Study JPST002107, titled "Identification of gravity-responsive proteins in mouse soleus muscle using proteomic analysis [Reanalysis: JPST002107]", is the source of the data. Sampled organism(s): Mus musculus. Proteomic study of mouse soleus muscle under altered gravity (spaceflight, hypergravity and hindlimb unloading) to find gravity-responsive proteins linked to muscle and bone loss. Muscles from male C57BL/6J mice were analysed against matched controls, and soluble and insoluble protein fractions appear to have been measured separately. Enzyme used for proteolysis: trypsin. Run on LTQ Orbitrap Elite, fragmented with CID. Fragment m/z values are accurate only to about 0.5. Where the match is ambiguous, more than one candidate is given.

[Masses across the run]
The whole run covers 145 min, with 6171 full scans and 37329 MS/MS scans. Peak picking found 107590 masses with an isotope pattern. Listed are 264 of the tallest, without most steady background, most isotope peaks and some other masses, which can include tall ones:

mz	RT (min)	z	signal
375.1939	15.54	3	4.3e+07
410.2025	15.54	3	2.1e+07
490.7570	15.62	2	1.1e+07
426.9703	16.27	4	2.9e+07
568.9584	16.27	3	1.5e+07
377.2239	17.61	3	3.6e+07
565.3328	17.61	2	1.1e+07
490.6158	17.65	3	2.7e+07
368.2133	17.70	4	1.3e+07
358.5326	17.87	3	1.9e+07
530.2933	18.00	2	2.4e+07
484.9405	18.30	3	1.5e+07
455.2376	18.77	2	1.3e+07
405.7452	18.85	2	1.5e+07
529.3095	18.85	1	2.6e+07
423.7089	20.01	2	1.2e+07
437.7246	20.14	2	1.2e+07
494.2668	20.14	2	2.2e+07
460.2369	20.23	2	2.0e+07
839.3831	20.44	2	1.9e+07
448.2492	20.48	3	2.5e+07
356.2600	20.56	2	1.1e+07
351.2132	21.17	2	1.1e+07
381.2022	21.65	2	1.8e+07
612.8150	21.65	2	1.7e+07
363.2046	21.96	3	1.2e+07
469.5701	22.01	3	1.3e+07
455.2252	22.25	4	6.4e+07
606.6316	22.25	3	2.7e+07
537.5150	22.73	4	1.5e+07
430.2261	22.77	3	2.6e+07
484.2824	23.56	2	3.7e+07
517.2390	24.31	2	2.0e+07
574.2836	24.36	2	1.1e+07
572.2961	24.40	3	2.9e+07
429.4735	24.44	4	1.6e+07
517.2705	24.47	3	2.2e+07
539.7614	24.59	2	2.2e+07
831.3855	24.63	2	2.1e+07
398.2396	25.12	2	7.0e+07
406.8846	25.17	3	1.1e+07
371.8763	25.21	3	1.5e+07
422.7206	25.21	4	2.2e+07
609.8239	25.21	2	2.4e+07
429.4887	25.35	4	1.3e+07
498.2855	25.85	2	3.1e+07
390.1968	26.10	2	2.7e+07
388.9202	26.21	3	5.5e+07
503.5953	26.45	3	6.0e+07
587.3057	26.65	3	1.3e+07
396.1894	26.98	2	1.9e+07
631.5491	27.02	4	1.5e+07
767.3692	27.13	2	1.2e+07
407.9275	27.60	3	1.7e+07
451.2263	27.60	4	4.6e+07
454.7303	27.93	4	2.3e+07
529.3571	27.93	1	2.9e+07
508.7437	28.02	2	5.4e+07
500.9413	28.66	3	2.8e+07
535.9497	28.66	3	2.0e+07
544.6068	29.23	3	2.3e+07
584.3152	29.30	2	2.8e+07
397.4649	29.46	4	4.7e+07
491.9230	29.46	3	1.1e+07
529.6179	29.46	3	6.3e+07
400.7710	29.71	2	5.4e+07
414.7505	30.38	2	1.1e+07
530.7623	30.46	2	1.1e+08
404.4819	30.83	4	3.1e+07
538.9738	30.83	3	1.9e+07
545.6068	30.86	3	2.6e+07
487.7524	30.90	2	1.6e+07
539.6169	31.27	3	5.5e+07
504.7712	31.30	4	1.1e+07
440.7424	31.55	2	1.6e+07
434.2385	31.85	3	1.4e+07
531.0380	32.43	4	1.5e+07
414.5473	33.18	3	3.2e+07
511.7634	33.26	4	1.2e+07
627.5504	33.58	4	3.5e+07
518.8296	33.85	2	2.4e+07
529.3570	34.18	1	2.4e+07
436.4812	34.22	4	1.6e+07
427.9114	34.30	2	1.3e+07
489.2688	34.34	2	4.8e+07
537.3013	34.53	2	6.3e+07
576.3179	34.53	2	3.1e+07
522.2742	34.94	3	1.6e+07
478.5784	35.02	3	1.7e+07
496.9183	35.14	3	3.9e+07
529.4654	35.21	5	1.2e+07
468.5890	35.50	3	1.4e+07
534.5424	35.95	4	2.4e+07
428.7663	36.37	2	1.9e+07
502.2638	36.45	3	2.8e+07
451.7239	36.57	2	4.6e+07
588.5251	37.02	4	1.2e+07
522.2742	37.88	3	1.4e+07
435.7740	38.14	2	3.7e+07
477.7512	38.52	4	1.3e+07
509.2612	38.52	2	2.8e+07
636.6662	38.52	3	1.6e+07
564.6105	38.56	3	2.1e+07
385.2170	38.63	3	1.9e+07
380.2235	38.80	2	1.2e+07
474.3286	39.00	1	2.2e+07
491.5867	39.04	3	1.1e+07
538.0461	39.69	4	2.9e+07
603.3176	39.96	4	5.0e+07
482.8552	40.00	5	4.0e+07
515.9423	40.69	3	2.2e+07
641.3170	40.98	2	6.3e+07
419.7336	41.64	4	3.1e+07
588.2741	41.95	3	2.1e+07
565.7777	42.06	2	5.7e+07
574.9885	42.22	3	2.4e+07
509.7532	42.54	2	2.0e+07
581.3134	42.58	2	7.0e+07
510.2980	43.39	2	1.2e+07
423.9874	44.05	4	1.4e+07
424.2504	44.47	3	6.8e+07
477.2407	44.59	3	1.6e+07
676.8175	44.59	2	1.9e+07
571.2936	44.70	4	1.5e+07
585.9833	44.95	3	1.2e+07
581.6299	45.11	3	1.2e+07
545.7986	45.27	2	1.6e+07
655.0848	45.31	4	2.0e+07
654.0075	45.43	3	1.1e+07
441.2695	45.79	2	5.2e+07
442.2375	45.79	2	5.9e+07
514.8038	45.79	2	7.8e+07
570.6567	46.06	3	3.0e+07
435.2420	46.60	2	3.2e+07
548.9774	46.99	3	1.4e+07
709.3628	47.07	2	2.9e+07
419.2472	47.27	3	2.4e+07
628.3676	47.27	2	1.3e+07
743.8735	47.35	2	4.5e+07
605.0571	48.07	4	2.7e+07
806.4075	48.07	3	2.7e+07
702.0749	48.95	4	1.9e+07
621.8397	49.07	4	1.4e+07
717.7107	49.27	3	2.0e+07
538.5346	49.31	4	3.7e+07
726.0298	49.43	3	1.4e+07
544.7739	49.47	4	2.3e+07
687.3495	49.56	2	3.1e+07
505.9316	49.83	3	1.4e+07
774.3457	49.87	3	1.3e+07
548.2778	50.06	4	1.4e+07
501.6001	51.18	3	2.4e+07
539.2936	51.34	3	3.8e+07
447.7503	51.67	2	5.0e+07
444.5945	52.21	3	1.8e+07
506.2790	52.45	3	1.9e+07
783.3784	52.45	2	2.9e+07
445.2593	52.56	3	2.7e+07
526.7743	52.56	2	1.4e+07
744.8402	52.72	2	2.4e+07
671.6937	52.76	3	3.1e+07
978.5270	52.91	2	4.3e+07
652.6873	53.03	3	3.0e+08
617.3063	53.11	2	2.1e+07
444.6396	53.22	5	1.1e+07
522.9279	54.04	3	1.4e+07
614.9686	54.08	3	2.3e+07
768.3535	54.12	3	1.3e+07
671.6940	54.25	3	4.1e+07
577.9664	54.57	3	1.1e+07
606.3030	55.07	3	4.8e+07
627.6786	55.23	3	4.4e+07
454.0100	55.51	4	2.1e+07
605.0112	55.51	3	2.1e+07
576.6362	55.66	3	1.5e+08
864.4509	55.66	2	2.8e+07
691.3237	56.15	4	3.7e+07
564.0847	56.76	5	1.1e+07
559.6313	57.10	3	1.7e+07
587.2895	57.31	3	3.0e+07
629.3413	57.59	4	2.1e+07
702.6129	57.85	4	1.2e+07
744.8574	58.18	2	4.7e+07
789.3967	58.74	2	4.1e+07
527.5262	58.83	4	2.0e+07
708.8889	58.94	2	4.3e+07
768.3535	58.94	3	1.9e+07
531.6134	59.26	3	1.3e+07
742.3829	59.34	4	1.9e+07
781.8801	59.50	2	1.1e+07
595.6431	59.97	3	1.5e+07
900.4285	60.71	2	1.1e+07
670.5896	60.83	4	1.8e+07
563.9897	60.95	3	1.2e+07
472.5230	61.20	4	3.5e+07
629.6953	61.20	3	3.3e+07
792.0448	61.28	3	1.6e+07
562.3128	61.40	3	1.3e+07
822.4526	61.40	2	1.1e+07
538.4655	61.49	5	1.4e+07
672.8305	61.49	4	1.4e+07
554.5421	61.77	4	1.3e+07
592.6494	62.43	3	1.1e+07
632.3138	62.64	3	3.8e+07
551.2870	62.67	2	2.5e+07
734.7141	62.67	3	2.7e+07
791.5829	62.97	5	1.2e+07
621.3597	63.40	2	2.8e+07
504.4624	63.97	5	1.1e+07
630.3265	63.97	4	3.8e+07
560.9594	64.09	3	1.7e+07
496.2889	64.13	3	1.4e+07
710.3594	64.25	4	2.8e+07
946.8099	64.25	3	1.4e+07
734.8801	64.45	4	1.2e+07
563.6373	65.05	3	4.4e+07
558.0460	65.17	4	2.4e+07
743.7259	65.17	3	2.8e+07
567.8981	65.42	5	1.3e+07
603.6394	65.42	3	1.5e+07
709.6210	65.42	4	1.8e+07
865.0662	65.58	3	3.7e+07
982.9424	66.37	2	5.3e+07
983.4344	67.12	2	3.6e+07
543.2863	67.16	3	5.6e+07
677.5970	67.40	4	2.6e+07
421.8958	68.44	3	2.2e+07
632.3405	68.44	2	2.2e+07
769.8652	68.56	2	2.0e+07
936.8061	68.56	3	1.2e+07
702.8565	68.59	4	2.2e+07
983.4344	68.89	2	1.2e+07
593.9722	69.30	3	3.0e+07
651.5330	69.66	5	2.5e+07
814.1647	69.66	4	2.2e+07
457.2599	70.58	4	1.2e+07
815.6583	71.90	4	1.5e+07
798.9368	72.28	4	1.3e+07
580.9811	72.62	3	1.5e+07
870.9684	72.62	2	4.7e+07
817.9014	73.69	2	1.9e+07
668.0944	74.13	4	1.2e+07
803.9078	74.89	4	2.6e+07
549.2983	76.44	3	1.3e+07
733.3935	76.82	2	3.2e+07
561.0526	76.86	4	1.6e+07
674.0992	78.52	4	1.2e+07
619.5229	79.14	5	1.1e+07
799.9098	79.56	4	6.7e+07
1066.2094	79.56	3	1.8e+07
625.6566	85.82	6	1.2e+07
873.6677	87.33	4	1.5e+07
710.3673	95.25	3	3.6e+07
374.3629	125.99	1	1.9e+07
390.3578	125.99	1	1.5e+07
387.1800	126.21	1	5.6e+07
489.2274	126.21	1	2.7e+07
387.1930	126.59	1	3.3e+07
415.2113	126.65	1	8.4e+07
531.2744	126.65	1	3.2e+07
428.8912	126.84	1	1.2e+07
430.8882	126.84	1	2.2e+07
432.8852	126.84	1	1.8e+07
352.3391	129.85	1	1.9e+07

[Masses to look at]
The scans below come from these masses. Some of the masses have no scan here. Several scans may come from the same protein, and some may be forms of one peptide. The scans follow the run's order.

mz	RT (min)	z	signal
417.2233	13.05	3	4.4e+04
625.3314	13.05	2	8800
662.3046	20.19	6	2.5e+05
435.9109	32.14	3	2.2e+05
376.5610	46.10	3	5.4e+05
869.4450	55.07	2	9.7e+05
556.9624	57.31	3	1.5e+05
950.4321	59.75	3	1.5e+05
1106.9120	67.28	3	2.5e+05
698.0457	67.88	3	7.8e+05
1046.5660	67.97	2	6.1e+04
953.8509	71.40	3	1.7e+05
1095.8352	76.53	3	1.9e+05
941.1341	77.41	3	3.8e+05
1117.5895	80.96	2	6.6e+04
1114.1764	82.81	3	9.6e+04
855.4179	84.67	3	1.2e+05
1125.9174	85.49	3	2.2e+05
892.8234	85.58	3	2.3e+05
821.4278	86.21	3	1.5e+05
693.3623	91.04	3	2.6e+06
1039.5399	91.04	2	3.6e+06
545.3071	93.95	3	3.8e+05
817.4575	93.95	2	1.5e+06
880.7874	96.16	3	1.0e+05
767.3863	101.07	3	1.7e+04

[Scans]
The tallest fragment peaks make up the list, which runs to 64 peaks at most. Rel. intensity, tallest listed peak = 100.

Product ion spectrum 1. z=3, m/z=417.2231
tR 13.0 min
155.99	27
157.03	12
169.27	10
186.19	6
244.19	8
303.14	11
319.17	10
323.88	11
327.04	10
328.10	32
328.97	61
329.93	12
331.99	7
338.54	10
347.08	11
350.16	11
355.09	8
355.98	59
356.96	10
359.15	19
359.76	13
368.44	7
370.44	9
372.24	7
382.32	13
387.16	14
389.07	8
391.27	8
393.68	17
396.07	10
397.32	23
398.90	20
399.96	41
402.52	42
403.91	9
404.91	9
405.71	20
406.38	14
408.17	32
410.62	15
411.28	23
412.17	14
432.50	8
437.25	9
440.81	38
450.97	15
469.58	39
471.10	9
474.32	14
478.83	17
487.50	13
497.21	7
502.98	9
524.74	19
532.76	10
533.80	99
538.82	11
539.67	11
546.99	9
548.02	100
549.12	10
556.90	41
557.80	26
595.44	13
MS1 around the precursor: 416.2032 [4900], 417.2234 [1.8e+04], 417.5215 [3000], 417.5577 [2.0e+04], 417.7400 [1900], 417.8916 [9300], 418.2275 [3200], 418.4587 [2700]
Peptide call: [Carbamidomethyl]-ALKGPAPAHGHH (0.50); or ALK[Carbamidomethyl]GPAPAHGHH (0.20)
Protein: ATP synthase F(0) complex subunit j, mitochondrial (Atp5mj, P56379), if the peptide is right
Assigned peaks for the leading candidate:
548.02: b11(2+)
440.81: y9(2+)
328.10: y6(2+)
155.99: y1
450.97: b9(2+)
382.32: b8(2+)
350.16: y3
244.19: y4(2+)
331.99: y3-H2O

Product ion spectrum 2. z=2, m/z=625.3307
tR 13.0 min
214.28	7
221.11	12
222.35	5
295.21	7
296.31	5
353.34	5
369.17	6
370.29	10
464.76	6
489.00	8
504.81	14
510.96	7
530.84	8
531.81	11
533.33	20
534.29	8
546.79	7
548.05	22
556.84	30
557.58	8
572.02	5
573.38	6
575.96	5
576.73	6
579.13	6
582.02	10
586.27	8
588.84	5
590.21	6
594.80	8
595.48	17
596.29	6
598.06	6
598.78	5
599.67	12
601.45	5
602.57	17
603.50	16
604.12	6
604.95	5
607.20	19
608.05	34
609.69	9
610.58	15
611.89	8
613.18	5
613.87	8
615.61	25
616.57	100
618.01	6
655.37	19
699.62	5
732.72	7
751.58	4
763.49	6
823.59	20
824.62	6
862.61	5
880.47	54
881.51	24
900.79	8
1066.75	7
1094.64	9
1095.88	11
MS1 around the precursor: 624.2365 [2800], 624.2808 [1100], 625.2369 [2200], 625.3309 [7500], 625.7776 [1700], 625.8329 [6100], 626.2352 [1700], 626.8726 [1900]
Peptide call: ALK[Carbamidomethyl]GPAPAHGHH (0.40); or [Carbamidomethyl]-ALKGPAPAHGHH (0.25)
Protein: ATP synthase F(0) complex subunit j, mitochondrial (Atp5mj, P56379), if the peptide is right
Assigned peaks for the leading candidate:
616.57: parent-H2O(2+)
880.47: y9
881.51: y9 13C
548.05: b11(2+)
823.59: y8
533.33: y10(2+)
655.37: y6
595.48: b6
370.29: b3
1094.64: b11
824.62: y8 13C
596.29: b6 13C
763.49: b8
353.34: b3-NH3

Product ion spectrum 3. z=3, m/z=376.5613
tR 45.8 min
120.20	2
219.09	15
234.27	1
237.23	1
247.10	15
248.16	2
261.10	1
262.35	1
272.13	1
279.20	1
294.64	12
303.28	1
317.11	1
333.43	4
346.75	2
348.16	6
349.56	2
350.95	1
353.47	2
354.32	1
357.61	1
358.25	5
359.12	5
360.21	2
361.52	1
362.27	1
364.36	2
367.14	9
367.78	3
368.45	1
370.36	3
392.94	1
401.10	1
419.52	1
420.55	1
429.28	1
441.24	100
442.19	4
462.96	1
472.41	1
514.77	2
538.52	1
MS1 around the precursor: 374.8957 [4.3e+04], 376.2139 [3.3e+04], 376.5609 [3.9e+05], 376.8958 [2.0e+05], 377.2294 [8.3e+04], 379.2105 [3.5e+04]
Peptide call: VFTKH[Carbamidomethyl]GLLR (0.30); or VFTK[Carbamidomethyl]HGLLR (0.25)
Protein: GrpE protein homolog 1, mitochondrial (Grpel1, Q99LP6), if the peptide is right
Assigned peaks for the leading candidate:
441.24: y7(2+)
247.10: b2
219.09: a2
294.64: y7(3+)
348.16: b3
364.36: b6(2+)

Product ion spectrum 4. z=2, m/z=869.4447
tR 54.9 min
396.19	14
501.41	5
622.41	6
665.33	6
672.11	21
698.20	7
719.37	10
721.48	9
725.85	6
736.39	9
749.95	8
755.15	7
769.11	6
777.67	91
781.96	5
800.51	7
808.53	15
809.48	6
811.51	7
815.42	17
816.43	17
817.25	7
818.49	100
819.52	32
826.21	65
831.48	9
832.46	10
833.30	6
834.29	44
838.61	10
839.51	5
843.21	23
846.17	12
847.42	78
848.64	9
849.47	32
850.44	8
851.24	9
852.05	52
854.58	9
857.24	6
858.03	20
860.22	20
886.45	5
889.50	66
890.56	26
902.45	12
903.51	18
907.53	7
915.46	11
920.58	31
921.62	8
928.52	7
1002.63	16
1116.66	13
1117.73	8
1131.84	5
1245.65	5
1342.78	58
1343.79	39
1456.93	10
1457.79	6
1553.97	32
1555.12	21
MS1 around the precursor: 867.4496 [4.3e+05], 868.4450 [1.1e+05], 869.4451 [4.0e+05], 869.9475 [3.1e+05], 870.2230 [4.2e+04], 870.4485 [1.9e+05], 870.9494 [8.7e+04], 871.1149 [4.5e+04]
Peptide call: SPPNPENIAPGYSGPLK (0.99)
Protein: Myozenin-2 (Myoz2, Q9JJW5)
Assigned peaks:
818.49: y8
777.67: y15(2+)
889.50: y9
826.21: y16(2+)
1342.78: y13
1343.79: y13 13C
849.47: b8
819.52: y8 13C
1553.97: y15
920.58: b9
890.56: y9 13C
672.11: y13(2+)
1555.12: y15 13C
903.51: b9-NH3
1002.63: y10
396.19: b4
1116.66: y11
902.45: b9-H2O
832.46: b8-NH3
719.37: b7-NH3
1456.93: y14
736.39: b7
721.48: y7
831.48: b8-H2O
1117.73: y11 13C
921.62: b9 13C
850.44: b8 13C
800.51: y8-H2O
1457.79: y14 13C
833.30: b8-NH3 13C
622.41: b6
501.41: y5
1245.65: y12

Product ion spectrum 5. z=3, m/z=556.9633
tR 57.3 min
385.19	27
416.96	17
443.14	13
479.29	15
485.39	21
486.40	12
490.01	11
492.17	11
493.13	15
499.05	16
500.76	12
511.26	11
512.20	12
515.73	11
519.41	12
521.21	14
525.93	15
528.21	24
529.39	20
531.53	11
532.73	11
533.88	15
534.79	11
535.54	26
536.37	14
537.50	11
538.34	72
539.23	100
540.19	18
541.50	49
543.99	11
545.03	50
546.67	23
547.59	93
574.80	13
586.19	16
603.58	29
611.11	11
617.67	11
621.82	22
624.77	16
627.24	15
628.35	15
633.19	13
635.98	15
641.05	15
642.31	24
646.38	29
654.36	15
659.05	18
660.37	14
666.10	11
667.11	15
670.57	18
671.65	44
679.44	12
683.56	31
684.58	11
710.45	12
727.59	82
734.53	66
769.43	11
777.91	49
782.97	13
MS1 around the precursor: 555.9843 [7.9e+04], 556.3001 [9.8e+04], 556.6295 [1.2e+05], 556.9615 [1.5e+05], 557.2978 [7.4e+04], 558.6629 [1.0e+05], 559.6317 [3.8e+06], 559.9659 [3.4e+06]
Peptide call: ISC[Carbamidomethyl]SGHLMVQGLPIR via the M+1 peak (0.99)
Protein: Myopalladin (Mypn, Q5DTJ9)
Assigned peaks:
734.53: y13(2+)
777.91: y14(2+)
683.56: y6
385.19: y3
642.31: b6 or b12(2+)
654.36: y12(2+)
684.58: y6 13C
611.11: y11(2+)

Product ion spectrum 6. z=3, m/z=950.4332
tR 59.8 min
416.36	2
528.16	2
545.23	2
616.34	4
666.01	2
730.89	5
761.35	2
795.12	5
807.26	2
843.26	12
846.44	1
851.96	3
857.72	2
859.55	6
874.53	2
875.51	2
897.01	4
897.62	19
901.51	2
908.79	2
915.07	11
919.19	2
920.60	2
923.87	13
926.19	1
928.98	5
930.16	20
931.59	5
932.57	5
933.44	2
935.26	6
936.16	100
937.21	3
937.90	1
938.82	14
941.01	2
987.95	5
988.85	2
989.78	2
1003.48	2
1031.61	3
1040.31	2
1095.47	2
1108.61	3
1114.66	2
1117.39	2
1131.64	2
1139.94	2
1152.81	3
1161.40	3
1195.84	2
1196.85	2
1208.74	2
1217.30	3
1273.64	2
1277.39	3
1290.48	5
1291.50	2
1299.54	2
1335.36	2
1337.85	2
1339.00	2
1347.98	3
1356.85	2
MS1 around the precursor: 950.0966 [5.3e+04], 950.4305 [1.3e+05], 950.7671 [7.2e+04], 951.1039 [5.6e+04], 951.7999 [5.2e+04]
Peptide call: HDC[Carbamidomethyl]DLLREQYEEEMEAK[Carbamidomethyl]AELQR (0.50); or HDC[Carbamidomethyl]DLLREQYEEEM[Carbamidomethyl]EAKAELQR (0.10); or HDC[Carbamidomethyl]DLLREQYEEEME[Carbamidomethyl]AKAELQR (0.05)
Protein: Myosin-6 (Myh6, Q02566), if the peptide is right
Assigned peaks for the leading candidate:
859.55: b13(2+)
795.12: b12(2+)
616.34: y5
666.01: b10(2+)
545.23: y4
1117.39: b17(2+)

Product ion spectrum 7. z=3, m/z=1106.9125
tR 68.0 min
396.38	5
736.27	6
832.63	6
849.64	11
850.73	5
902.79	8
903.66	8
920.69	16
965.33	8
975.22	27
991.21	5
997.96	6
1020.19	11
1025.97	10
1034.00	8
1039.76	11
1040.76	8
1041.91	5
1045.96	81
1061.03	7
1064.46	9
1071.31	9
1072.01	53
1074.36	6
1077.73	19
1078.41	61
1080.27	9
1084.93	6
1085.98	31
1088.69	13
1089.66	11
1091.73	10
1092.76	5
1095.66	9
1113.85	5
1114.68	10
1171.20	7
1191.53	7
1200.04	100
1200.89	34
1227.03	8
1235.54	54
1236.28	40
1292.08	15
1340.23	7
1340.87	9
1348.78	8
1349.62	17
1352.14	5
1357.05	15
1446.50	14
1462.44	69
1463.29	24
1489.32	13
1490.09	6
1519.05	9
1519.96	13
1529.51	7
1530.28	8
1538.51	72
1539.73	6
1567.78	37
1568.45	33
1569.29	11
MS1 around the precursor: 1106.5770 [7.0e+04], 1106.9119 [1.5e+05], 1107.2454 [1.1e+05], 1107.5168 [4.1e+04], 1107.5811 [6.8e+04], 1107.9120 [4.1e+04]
Peptide call: SPPNPENIAPGYSGPLKEIPPERFN[Deamidated]TTAVPK (0.50)
Protein: Myozenin-2 (Myoz2, Q9JJW5), if the peptide is right
Assigned peaks:
1200.04: y22(2+)
1045.96: y29(3+)
1538.51: b29(2+)
1462.44: y27(2+)
1078.41: b21(2+)
1235.54: y23(2+)
1567.78: y29(2+)
975.22: y27(3+)
1349.62: y25(2+)
920.69: b9 or y16(2+)
1292.08: y24(2+)
849.64: b8
1025.97: b29(3+)
1519.05: y28(2+)
1340.23: y25-H2O(2+)
1529.51: b29-H2O(2+)
736.27: b7
997.96: y18(2+)
1074.36: b11
850.73: b8 13C
1352.14: b25(2+)

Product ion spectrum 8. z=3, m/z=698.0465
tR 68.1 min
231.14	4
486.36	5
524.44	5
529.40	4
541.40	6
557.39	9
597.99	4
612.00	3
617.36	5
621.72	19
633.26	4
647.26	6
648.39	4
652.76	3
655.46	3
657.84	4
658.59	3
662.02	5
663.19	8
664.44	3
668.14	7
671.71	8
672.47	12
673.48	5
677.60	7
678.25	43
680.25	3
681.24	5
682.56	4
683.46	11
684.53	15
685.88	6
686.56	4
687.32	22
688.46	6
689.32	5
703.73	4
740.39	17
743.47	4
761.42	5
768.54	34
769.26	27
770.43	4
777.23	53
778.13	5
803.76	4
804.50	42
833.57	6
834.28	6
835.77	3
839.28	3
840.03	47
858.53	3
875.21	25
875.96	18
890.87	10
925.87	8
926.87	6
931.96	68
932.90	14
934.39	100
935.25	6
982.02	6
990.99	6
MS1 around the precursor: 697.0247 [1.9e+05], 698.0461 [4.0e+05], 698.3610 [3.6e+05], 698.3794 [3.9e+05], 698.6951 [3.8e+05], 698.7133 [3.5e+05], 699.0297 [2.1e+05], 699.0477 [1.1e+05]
Peptide call: MVLAAAGGVEHQQLLDLAQK (0.99)
Protein: Cytochrome b-c1 complex subunit 1, mitochondrial (Uqcrc1, Q9CZ13)
Assigned peaks:
931.96: y18(2+)
768.54: y14(2+)
875.21: y17(2+)
687.32: y6
621.72: y18(3+)
740.39: y13(2+)
557.39: b6
688.46: y6 13C
486.36: b5
662.02: y11(2+)
231.14: b2

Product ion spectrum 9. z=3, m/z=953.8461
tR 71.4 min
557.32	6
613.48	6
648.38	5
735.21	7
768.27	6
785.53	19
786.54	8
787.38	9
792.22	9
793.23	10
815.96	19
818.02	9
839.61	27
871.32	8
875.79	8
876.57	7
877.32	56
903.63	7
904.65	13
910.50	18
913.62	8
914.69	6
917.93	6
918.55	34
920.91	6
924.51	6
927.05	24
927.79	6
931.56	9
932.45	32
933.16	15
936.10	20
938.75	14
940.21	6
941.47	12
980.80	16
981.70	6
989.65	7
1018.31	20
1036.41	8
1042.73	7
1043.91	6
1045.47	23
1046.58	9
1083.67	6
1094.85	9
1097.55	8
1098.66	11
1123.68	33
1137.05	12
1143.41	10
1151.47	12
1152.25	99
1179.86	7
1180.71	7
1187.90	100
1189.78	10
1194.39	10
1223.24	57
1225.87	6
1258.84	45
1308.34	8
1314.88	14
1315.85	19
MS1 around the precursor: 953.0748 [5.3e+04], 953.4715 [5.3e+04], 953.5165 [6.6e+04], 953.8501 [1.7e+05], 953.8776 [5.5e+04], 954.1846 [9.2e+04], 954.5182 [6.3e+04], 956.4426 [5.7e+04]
Peptide call: MVLAAAGGVEHQ[Deamidated]QLLDLAQKHLSSVSR (0.40); or MVLAAAGGVEHQQ[Deamidated]LLDLAQKHLSSVSR (0.40); or MVLAAAGGVEHQQLLDLAQ[Deamidated]KHLSSVSR (0.10)
Protein: Cytochrome b-c1 complex subunit 1, mitochondrial (Uqcrc1, Q9CZ13)
Assigned peaks for the leading candidate:
1187.90: y22(2+)
1152.25: y21(2+)
1223.24: y23(2+)
877.32: y25(3+)
1258.84: y24(2+)
1123.68: y20(2+)
1045.47: y18(2+)
785.53: y7
815.96: y23(3+)
818.02: b16(2+)
792.22: y22(3+)
1036.41: b11
1097.55: b21-H2O(2+)
786.54: y7 13C
913.62: y8
903.63: y16-H2O(2+)
613.48: y11(2+)
1225.87: y11
557.32: b6
648.38: y6

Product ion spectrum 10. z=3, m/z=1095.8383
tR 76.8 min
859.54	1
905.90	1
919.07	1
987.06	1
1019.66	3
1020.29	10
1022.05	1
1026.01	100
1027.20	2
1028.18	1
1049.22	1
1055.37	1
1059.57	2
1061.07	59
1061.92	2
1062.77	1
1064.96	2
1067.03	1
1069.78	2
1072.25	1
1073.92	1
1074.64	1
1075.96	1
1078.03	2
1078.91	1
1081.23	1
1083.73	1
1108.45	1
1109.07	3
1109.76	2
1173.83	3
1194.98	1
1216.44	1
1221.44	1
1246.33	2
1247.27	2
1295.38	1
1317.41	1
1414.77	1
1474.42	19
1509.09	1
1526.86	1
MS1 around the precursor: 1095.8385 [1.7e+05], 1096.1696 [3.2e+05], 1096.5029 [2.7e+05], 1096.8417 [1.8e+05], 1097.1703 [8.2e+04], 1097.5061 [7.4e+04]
Peptide call: none found

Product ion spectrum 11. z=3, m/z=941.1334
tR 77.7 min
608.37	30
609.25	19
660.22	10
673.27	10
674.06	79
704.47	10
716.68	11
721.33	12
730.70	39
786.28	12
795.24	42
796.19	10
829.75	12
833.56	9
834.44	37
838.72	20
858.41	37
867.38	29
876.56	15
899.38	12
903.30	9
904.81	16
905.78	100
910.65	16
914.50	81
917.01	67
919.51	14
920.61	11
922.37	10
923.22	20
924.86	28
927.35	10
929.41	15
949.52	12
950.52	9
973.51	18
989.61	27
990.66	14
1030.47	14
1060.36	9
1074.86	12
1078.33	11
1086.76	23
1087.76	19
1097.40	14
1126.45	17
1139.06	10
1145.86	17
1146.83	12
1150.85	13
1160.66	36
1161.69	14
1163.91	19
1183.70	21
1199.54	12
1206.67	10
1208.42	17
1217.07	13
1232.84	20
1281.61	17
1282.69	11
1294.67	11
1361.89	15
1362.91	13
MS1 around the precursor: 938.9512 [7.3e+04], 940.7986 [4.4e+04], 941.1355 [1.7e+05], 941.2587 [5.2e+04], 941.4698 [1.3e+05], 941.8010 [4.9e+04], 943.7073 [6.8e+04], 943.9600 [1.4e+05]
Peptide call: TREGN[Deamidated]DLYHEMIESGVINLKDATSK (0.60)
Protein: ATP synthase F(1) complex catalytic subunit beta, mitochondrial (Atp5f1b, P56480), if the peptide is right
Assigned peaks:
917.01: b16(2+)
730.70: b12(2+)
989.61: y9
1232.84: y12
973.51: b17(2+)
1145.86: y11
876.56: y8
1361.89: y13
990.66: y9 13C
1362.91: y13 13C
1074.86: y19(2+)
1146.83: y11 13C
1294.67: b23(2+)

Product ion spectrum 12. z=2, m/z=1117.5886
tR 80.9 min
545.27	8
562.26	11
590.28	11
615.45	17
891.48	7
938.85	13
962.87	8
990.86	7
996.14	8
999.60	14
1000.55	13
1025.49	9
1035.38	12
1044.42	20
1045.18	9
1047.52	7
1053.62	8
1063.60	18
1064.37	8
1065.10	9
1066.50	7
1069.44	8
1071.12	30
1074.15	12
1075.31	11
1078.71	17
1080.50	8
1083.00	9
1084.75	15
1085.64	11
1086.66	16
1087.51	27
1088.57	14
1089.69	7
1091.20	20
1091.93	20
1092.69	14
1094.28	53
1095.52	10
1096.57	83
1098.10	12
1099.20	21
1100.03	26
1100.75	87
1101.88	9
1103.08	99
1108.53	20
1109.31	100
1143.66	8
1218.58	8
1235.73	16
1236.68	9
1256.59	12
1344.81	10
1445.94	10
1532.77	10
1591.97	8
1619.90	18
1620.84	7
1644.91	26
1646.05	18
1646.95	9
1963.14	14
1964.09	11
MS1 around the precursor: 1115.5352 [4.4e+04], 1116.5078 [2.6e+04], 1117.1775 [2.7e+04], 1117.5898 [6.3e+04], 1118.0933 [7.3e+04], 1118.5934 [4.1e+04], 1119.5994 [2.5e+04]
Peptide call: RTFGGAPGFSLGSPLSSPVFPR (0.90)
Protein: Desmin (Des, P31001)
Assigned peaks:
1644.91: y16
1108.53: parent-H2O(2+)
1619.90: b17
1063.60: a11
1646.05: y16 13C
615.45: y5
1235.73: b13
1086.66: y10
999.60: y9
1963.14: b20
590.28: b6
1964.09: b20 13C
1532.77: b16
1445.94: b15
1236.68: b13 13C
1143.66: y11
1218.58: b13-NH3
891.48: b9
1620.84: b17 13C

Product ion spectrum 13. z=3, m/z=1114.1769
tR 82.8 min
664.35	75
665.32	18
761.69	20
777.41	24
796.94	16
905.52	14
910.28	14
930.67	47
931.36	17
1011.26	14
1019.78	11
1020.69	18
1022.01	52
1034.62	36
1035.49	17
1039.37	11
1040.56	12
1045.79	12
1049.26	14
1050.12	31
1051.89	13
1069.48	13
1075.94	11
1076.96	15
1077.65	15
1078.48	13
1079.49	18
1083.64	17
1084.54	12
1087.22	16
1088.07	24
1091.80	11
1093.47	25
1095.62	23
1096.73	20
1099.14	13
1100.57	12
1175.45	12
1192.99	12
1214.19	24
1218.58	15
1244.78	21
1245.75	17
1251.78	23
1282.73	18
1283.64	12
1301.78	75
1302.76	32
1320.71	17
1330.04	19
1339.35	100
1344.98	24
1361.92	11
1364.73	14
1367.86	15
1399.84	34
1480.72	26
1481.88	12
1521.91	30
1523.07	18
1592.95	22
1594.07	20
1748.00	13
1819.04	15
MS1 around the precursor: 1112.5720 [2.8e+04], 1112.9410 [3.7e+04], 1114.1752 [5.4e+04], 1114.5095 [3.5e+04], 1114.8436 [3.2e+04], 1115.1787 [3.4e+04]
Peptide call: DIC[Carbamidomethyl]SKYFYDQC[Carbamidomethyl]PAVAGYGPIEQLPDYNR via the M+1 peak (0.80); or DIC[Carbamidomethyl]SKYFYDQ[Deamidated]C[Carbamidomethyl]PAVAGYGPIEQLPDYNR (0.05)
Protein: Cytochrome b-c1 complex subunit 1, mitochondrial (Uqcrc1, Q9CZ13)
Assigned peaks for the leading candidate:
1301.78: y11
664.35: y5
930.67: y17(2+)
1034.62: y8
1302.76: y11 13C
1521.91: y13
1480.72: b11
1088.07: b19-H2O(2+)
777.41: y6
1592.95: y14
1244.78: y10
1594.07: y14 13C
761.69: y13(2+)
1523.07: y13 13C
665.32: y5 13C
1320.71: b10
1035.49: y8 13C
1245.75: y10 13C
796.94: y14(2+)
1819.04: b15
1077.65: b8
910.28: b15(2+)
905.52: y7
1748.00: b14
1481.88: b11 13C
1075.94: y27(3+)

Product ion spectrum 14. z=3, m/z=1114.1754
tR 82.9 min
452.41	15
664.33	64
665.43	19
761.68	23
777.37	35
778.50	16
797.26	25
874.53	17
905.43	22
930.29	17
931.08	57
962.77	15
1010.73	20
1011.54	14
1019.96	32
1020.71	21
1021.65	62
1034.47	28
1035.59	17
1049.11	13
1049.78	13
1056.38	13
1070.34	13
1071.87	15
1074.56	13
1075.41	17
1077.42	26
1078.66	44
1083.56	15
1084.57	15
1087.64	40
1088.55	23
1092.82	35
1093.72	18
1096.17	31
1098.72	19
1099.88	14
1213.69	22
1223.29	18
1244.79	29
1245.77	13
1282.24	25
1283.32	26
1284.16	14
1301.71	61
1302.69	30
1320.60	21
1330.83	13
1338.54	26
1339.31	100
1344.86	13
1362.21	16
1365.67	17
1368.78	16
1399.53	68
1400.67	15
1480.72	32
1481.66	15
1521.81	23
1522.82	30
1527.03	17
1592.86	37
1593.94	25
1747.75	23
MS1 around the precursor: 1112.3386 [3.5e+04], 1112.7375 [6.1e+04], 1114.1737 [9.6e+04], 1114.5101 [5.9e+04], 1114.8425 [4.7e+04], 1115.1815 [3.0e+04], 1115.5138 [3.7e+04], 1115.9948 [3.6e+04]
Peptide call: DIC[Carbamidomethyl]SKYFYDQC[Carbamidomethyl]PAVAGYGPIEQLPDYNR via the M+1 peak (0.90)
Protein: Cytochrome b-c1 complex subunit 1, mitochondrial (Uqcrc1, Q9CZ13)
Assigned peaks:
664.33: y5
1301.71: y11
1592.86: y14
777.37: y6
1019.96: b17(2+)
1480.72: b11
1302.69: y11 13C
1244.79: y10
1034.47: y8
1077.42: b8
1338.54: b23(2+)
1282.24: b22(2+)
797.26: y14(2+)
1593.94: y14 13C
1521.81: y13
761.68: y13(2+)
1747.75: b14
905.43: y7
1213.69: y21(2+)
1320.60: b10
1010.73: y18(2+)
665.43: y5 13C
874.53: b14(2+)
1035.59: y8 13C
1368.78: y23(2+)
778.50: y6 13C
452.41: y3
1481.66: b11 13C
1074.56: y19(2+)
1245.77: y10 13C

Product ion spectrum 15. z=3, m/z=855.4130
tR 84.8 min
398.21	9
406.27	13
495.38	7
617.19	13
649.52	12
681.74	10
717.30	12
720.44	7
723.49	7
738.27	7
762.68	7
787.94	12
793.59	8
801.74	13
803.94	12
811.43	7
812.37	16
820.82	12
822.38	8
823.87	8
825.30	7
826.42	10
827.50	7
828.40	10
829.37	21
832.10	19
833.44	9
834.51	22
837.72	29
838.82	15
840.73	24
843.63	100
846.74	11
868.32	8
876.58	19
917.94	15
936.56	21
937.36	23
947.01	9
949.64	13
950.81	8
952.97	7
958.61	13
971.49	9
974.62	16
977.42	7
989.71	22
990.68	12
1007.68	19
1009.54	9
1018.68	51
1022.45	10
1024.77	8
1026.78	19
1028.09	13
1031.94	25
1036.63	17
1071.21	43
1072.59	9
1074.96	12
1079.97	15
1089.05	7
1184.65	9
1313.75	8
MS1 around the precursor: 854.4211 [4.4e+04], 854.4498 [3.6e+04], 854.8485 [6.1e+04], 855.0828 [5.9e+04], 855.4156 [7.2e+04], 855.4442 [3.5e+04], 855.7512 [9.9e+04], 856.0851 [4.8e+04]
Peptide call: EGNDLYHEMIESGVIN[Deamidated]LKDATSK (0.30)
Protein: ATP synthase F(1) complex catalytic subunit beta, mitochondrial (Atp5f1b, P56480), if the peptide is right
Assigned peaks:
1018.68: y18(2+)
1071.21: b19-H2O(2+)
937.36: y17(2+)
829.37: b7
812.37: b7-NH3 or y22(3+)
1079.97: b19(2+)
958.61: b17(2+)
949.64: b17-H2O(2+)
617.19: y12(2+)
406.27: y4
1074.96: y19(2+)
717.30: y19(3+)
649.52: y6
787.94: b14(2+)
803.94: y15(2+)
1022.45: b18(2+)
681.74: y13(2+)
398.21: b4-H2O
793.59: y21(3+)
868.32: y16(2+)
811.43: b7-H2O
720.44: b19(3+)
762.68: y7

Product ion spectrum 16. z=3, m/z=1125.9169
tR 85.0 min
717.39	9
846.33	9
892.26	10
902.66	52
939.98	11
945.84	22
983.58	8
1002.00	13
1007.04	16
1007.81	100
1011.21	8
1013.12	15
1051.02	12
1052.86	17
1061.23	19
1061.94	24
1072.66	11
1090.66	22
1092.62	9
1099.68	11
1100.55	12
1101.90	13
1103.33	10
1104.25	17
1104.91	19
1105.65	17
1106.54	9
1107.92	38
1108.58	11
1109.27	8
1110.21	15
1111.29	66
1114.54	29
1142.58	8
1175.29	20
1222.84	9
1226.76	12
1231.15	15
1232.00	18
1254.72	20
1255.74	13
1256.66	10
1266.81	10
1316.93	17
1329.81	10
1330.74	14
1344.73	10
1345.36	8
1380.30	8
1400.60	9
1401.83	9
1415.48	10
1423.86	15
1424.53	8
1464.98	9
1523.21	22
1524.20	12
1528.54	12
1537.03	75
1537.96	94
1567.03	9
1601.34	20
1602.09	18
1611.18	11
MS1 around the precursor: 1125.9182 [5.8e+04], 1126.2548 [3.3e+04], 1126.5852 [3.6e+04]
Peptide call: LLEGEESRINLPIQTFSALNFRETSPEQR via the M+1 peak (0.80)
Protein: Desmin (Des, P31001), if the peptide is right
Assigned peaks:
1537.03: b27(2+)
1254.72: b11
1061.23: y18(2+)
1423.86: b25(2+)
1231.15: y21(2+)
1255.74: b11 13C
1329.81: b23(2+)
892.26: y15(2+)
846.33: y7
717.39: y6
1464.98: b13
1380.30: b24(2+)

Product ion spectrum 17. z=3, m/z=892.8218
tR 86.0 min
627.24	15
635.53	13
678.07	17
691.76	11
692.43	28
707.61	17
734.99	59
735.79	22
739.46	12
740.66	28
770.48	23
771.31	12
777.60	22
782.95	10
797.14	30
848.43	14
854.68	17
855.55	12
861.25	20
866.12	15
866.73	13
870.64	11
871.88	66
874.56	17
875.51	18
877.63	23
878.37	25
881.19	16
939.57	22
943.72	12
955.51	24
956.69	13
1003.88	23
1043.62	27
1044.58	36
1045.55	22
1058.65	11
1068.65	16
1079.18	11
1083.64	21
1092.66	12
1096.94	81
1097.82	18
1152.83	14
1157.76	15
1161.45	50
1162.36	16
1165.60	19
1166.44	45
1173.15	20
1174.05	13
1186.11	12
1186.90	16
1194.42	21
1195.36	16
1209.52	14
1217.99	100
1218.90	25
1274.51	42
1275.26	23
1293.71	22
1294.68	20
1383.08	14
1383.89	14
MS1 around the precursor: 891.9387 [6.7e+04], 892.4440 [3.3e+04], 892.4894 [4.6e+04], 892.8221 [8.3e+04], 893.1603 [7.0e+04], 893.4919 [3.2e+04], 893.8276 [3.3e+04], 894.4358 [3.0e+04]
Peptide call: KLLEGEESRIN[Deamidated]LPIQTFSALNFR (0.70); or KLLEGEESRINLPIQ[Deamidated]TFSALNFR (0.10)
Protein: Desmin (Des, P31001), if the peptide is right
Assigned peaks for the leading candidate:
1217.99: y21(2+)
1096.94: y19(2+)
1161.45: y20(2+)
1274.51: y22(2+)
692.43: b12(2+)
955.51: y8
1293.71: y11
939.57: y16(2+)
1083.64: y9
1294.68: y11 13C
1068.65: y18(2+)
956.69: y8 13C

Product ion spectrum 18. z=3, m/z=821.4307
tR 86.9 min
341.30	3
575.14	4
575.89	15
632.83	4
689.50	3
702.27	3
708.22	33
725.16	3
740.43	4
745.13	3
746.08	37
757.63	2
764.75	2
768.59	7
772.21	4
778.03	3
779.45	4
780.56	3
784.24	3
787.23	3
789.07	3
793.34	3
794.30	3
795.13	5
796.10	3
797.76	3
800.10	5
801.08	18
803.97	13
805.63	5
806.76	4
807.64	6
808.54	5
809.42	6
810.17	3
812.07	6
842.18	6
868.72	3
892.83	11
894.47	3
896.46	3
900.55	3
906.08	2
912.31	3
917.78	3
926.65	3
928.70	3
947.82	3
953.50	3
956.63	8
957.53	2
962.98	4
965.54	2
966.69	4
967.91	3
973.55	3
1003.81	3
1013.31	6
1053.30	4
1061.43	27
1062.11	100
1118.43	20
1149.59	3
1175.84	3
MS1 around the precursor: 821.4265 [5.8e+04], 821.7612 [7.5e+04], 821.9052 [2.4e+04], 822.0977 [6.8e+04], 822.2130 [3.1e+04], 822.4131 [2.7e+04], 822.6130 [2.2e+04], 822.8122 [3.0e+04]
Peptide call: INLPIQTFSALN[Deamidated]FRETSPEQR (0.60); or INLPIQTFSALNFRETSPEQ[Deamidated]R (0.35)
Protein: Desmin (Des, P31001)
Assigned peaks for the leading candidate:
746.08: y19(3+)
708.22: y18(3+)
1061.43: y18(2+)
1118.43: y19(2+)
892.83: y15(2+)
956.63: y16(2+)
632.83: y10(2+)
689.50: y11(2+)
341.30: b3
1149.59: y9

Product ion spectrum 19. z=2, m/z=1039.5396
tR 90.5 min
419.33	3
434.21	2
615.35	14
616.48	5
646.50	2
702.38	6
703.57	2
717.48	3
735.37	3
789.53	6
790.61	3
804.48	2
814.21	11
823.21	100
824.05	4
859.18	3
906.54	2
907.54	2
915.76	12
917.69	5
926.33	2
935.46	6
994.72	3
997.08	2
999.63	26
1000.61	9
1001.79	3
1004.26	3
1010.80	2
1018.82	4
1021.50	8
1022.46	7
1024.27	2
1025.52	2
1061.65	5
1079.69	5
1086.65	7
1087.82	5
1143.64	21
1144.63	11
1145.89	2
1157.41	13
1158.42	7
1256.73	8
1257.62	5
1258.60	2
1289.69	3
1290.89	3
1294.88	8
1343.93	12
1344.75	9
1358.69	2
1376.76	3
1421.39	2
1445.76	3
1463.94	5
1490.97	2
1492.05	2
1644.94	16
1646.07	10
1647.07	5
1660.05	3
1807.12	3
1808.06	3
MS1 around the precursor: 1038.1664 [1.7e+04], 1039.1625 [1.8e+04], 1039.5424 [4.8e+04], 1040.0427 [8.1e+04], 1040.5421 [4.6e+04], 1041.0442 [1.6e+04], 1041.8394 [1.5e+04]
Against scan 12, the neutral mass is about 156.10 Da lighter. Recurring here: scan 12's y5, y9, y10, y11 and y16. Moved by the same mass: scan 12's b6 to 434.21 (b5 here), b9 to 735.37 (b8 here), b13 to 1079.69 (b12 here), b15 to 1289.69 (b14 here), b16 to 1376.76 (b15 here).
Peptide call: TFGGAPGFSLGSPLSSPVFPR (0.99)
Protein: Desmin (Des, P31001)
Assigned peaks:
823.21: y16(2+)
999.63: y9
1143.64: y11
1644.94: y16
615.35: y5
915.76: y19(2+)
1343.93: y13
814.21: y16-H2O(2+)
1144.63: y11 13C
1646.07: y16 13C
1344.75: y13 13C
1000.61: y9 13C
1256.73: y12
1086.65: y10
702.38: y6
789.53: y7
935.46: b10
616.48: y5 13C
1463.94: b16
1061.65: b12-H2O
1257.62: y12 13C
1087.82: y10 13C
1079.69: b12
735.37: b8
790.61: y7 13C
1808.06: b19 13C
717.48: b8-H2O
1376.76: b15
1289.69: b14
1660.05: b18
1807.12: b19
1445.76: b16-H2O
419.33: y3
434.21: b5
1492.05: y14 13C
703.57: y6 13C
1358.69: b15-H2O
1490.97: y14
804.48: b9-H2O

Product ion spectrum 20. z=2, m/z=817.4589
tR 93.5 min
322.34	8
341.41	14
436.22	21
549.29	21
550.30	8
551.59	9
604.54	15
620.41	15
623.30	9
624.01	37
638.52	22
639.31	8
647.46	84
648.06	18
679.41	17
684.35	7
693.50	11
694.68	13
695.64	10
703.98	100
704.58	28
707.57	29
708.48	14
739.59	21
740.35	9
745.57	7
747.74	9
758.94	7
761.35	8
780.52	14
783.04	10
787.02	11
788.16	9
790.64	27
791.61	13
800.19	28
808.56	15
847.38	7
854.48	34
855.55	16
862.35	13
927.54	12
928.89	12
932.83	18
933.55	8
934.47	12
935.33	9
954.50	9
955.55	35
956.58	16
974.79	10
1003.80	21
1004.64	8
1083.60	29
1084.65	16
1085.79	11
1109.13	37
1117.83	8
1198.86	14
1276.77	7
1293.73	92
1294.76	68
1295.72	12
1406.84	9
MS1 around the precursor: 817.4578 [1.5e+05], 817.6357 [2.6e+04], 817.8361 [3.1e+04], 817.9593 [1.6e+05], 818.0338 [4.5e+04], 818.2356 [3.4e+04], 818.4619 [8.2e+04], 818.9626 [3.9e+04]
Peptide call: INLPIQTFSALNFR (0.99)
Protein: Desmin (Des, P31001)
Assigned peaks:
703.98: y12(2+)
1293.73: y11
647.46: y11(2+)
1294.76: y11 13C
955.55: y8
854.48: y7
1083.60: y9
436.22: y3
549.29: y4
679.41: b6
956.58: y8 13C
855.55: y7 13C
1084.65: y9 13C
808.56: parent-H2O(2+)
620.41: y5
780.52: b7
927.54: b8
1406.84: y12
322.34: y2
550.30: y4 13C
761.35: y13(2+)
1276.77: y11-NH3

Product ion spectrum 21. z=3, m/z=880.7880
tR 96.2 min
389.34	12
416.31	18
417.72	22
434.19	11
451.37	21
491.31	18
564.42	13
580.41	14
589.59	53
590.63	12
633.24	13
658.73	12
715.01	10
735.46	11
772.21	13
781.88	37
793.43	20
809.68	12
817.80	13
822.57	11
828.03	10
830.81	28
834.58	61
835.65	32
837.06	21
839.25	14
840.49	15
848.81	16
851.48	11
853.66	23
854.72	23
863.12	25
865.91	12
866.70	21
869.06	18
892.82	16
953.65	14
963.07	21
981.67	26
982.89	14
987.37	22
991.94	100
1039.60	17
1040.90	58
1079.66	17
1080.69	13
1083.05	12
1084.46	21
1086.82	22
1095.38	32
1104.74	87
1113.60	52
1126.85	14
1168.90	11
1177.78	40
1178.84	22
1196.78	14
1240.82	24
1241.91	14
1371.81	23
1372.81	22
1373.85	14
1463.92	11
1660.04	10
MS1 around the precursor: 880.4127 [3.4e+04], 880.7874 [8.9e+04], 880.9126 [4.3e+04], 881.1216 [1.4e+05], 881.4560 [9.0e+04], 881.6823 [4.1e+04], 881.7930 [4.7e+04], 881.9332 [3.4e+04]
Relative to scan 19, this peptide measures about 562.28 Da heavier. Recurring here: that scan's b5, b8, b12, b16 and b18. Shifted by that mass, divided by the ion's charge: that scan's y3 to 981.67 (y9 here), y5 to 1177.78 (y11 here), y19(2+) to 1196.78 (y25(2+) here).
Peptide call: TFGGAPGFSLGSPLSSPVFPR[Deamidated]AGFGTK (0.90)
Protein: Desmin (Des, P31001)
Assigned peaks:
834.58: y8
1177.78: y11
781.88: y15(2+)
835.65: y8 13C
1095.38: b23(2+)
830.81: b18(2+)
981.67: y9
853.66: y17(2+)
1178.84: y11 13C
416.31: b5-H2O
491.31: y5-H2O or y9(2+)
1079.66: b12
1196.78: y25(2+)
580.41: y6
953.65: y19(2+)
772.21: b17-H2O(2+)
633.24: y12(2+)
822.57: b9
434.19: b5
735.46: b8
1463.92: b16
1168.90: b24(2+)
1660.04: b18

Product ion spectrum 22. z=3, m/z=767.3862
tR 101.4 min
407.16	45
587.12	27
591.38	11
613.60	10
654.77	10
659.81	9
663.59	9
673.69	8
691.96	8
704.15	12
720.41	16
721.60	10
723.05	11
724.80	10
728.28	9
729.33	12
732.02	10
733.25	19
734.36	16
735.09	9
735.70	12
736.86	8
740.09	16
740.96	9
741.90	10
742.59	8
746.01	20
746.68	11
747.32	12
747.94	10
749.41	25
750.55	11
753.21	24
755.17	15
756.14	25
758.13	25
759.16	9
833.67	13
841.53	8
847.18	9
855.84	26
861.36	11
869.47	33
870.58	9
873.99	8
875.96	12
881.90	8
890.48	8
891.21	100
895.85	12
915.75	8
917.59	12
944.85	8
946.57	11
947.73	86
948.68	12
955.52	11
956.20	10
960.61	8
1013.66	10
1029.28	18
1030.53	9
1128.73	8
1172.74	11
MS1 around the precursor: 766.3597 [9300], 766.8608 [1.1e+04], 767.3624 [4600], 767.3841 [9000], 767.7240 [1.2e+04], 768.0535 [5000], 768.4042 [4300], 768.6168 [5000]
Peptide call: [Carbamidomethyl]-SPWEQAIGSDPELLEALYPK (0.30)
Protein: Myozenin-2 (Myoz2, Q9JJW5), if the peptide is right
Assigned peaks:
891.21: b16(2+)
947.73: b17(2+)
407.16: y3
869.47: b7
587.12: y10(2+)
1029.28: b18(2+)
720.41: y6
833.67: y7
591.38: y5
946.57: y8
1172.74: y10
613.60: b11(2+)
1013.66: b9
870.58: b7 13C
841.53: a7

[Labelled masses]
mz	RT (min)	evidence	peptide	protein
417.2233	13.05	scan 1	[Carbamidomethyl]-ALKGPAPAHGHH (only a guess)	Atp5mj, if the peptide is right
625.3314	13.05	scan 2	ALK[Carbamidomethyl]GPAPAHGHH (only a guess)	Atp5mj, if the peptide is right
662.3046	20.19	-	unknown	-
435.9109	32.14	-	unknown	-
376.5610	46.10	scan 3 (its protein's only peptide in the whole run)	VFTKH[Carbamidomethyl]GLLR (only a guess)	Grpel1, if the peptide is right (rests on one peptide)
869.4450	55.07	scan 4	SPPNPENIAPGYSGPLK	Myoz2
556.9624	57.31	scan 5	ISC[Carbamidomethyl]SGHLMVQGLPIR via the M+1 peak	Mypn
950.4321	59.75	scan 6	HDC[Carbamidomethyl]DLLREQYEEEMEAK[Carbamidomethyl]AELQR (uncertain)	Myh6, if the peptide is right
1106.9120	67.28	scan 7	SPPNPENIAPGYSGPLKEIPPERFN[Deamidated]TTAVPK (only a guess)	Myoz2, if the peptide is right
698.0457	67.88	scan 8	MVLAAAGGVEHQQLLDLAQK	Uqcrc1
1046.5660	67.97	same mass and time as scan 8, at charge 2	MVLAAAGGVEHQQLLDLAQK	Uqcrc1
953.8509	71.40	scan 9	MVLAAAGGVEHQ[Deamidated]QLLDLAQKHLSSVSR (site uncertain)	Uqcrc1
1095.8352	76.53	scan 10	unknown	-
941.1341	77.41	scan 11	TREGN[Deamidated]DLYHEMIESGVINLKDATSK (uncertain)	Atp5f1b, if the peptide is right
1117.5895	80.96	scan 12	RTFGGAPGFSLGSPLSSPVFPR	Des
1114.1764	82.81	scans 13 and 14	DIC[Carbamidomethyl]SKYFYDQC[Carbamidomethyl]PAVAGYGPIEQLPDYNR via the M+1 peak	Uqcrc1
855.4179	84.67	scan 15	EGNDLYHEMIESGVIN[Deamidated]LKDATSK (only a guess)	Atp5f1b, if the peptide is right
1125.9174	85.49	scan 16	LLEGEESRINLPIQTFSALNFRETSPEQR via the M+1 peak (uncertain)	Des, if the peptide is right
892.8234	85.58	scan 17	KLLEGEESRIN[Deamidated]LPIQTFSALNFR (uncertain)	Des, if the peptide is right
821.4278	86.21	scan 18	INLPIQTFSALN[Deamidated]FRETSPEQR (site uncertain)	Des
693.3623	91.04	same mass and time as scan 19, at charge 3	TFGGAPGFSLGSPLSSPVFPR	Des
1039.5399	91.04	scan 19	TFGGAPGFSLGSPLSSPVFPR	Des
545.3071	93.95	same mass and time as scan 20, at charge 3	INLPIQTFSALNFR	Des
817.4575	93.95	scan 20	INLPIQTFSALNFR	Des
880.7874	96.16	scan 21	TFGGAPGFSLGSPLSSPVFPR[Deamidated]AGFGTK	Des
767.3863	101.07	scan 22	[Carbamidomethyl]-SPWEQAIGSDPELLEALYPK (only a guess)	Myoz2, if the peptide is right

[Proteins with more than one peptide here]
- Scans 8, 9, 13 and 14: 3 peptides of Cytochrome b-c1 complex subunit 1, mitochondrial (Uqcrc1, Q9CZ13). These scans cover residues 229-255 and 443-470 of its 480 residues.
- Scans 12, 18, 19, 20 and 21: 5 peptides of Desmin (Des, P31001). These scans cover residues 16-43 and 415-435 of its 469 residues. Scans 16 and 17 may belong here too.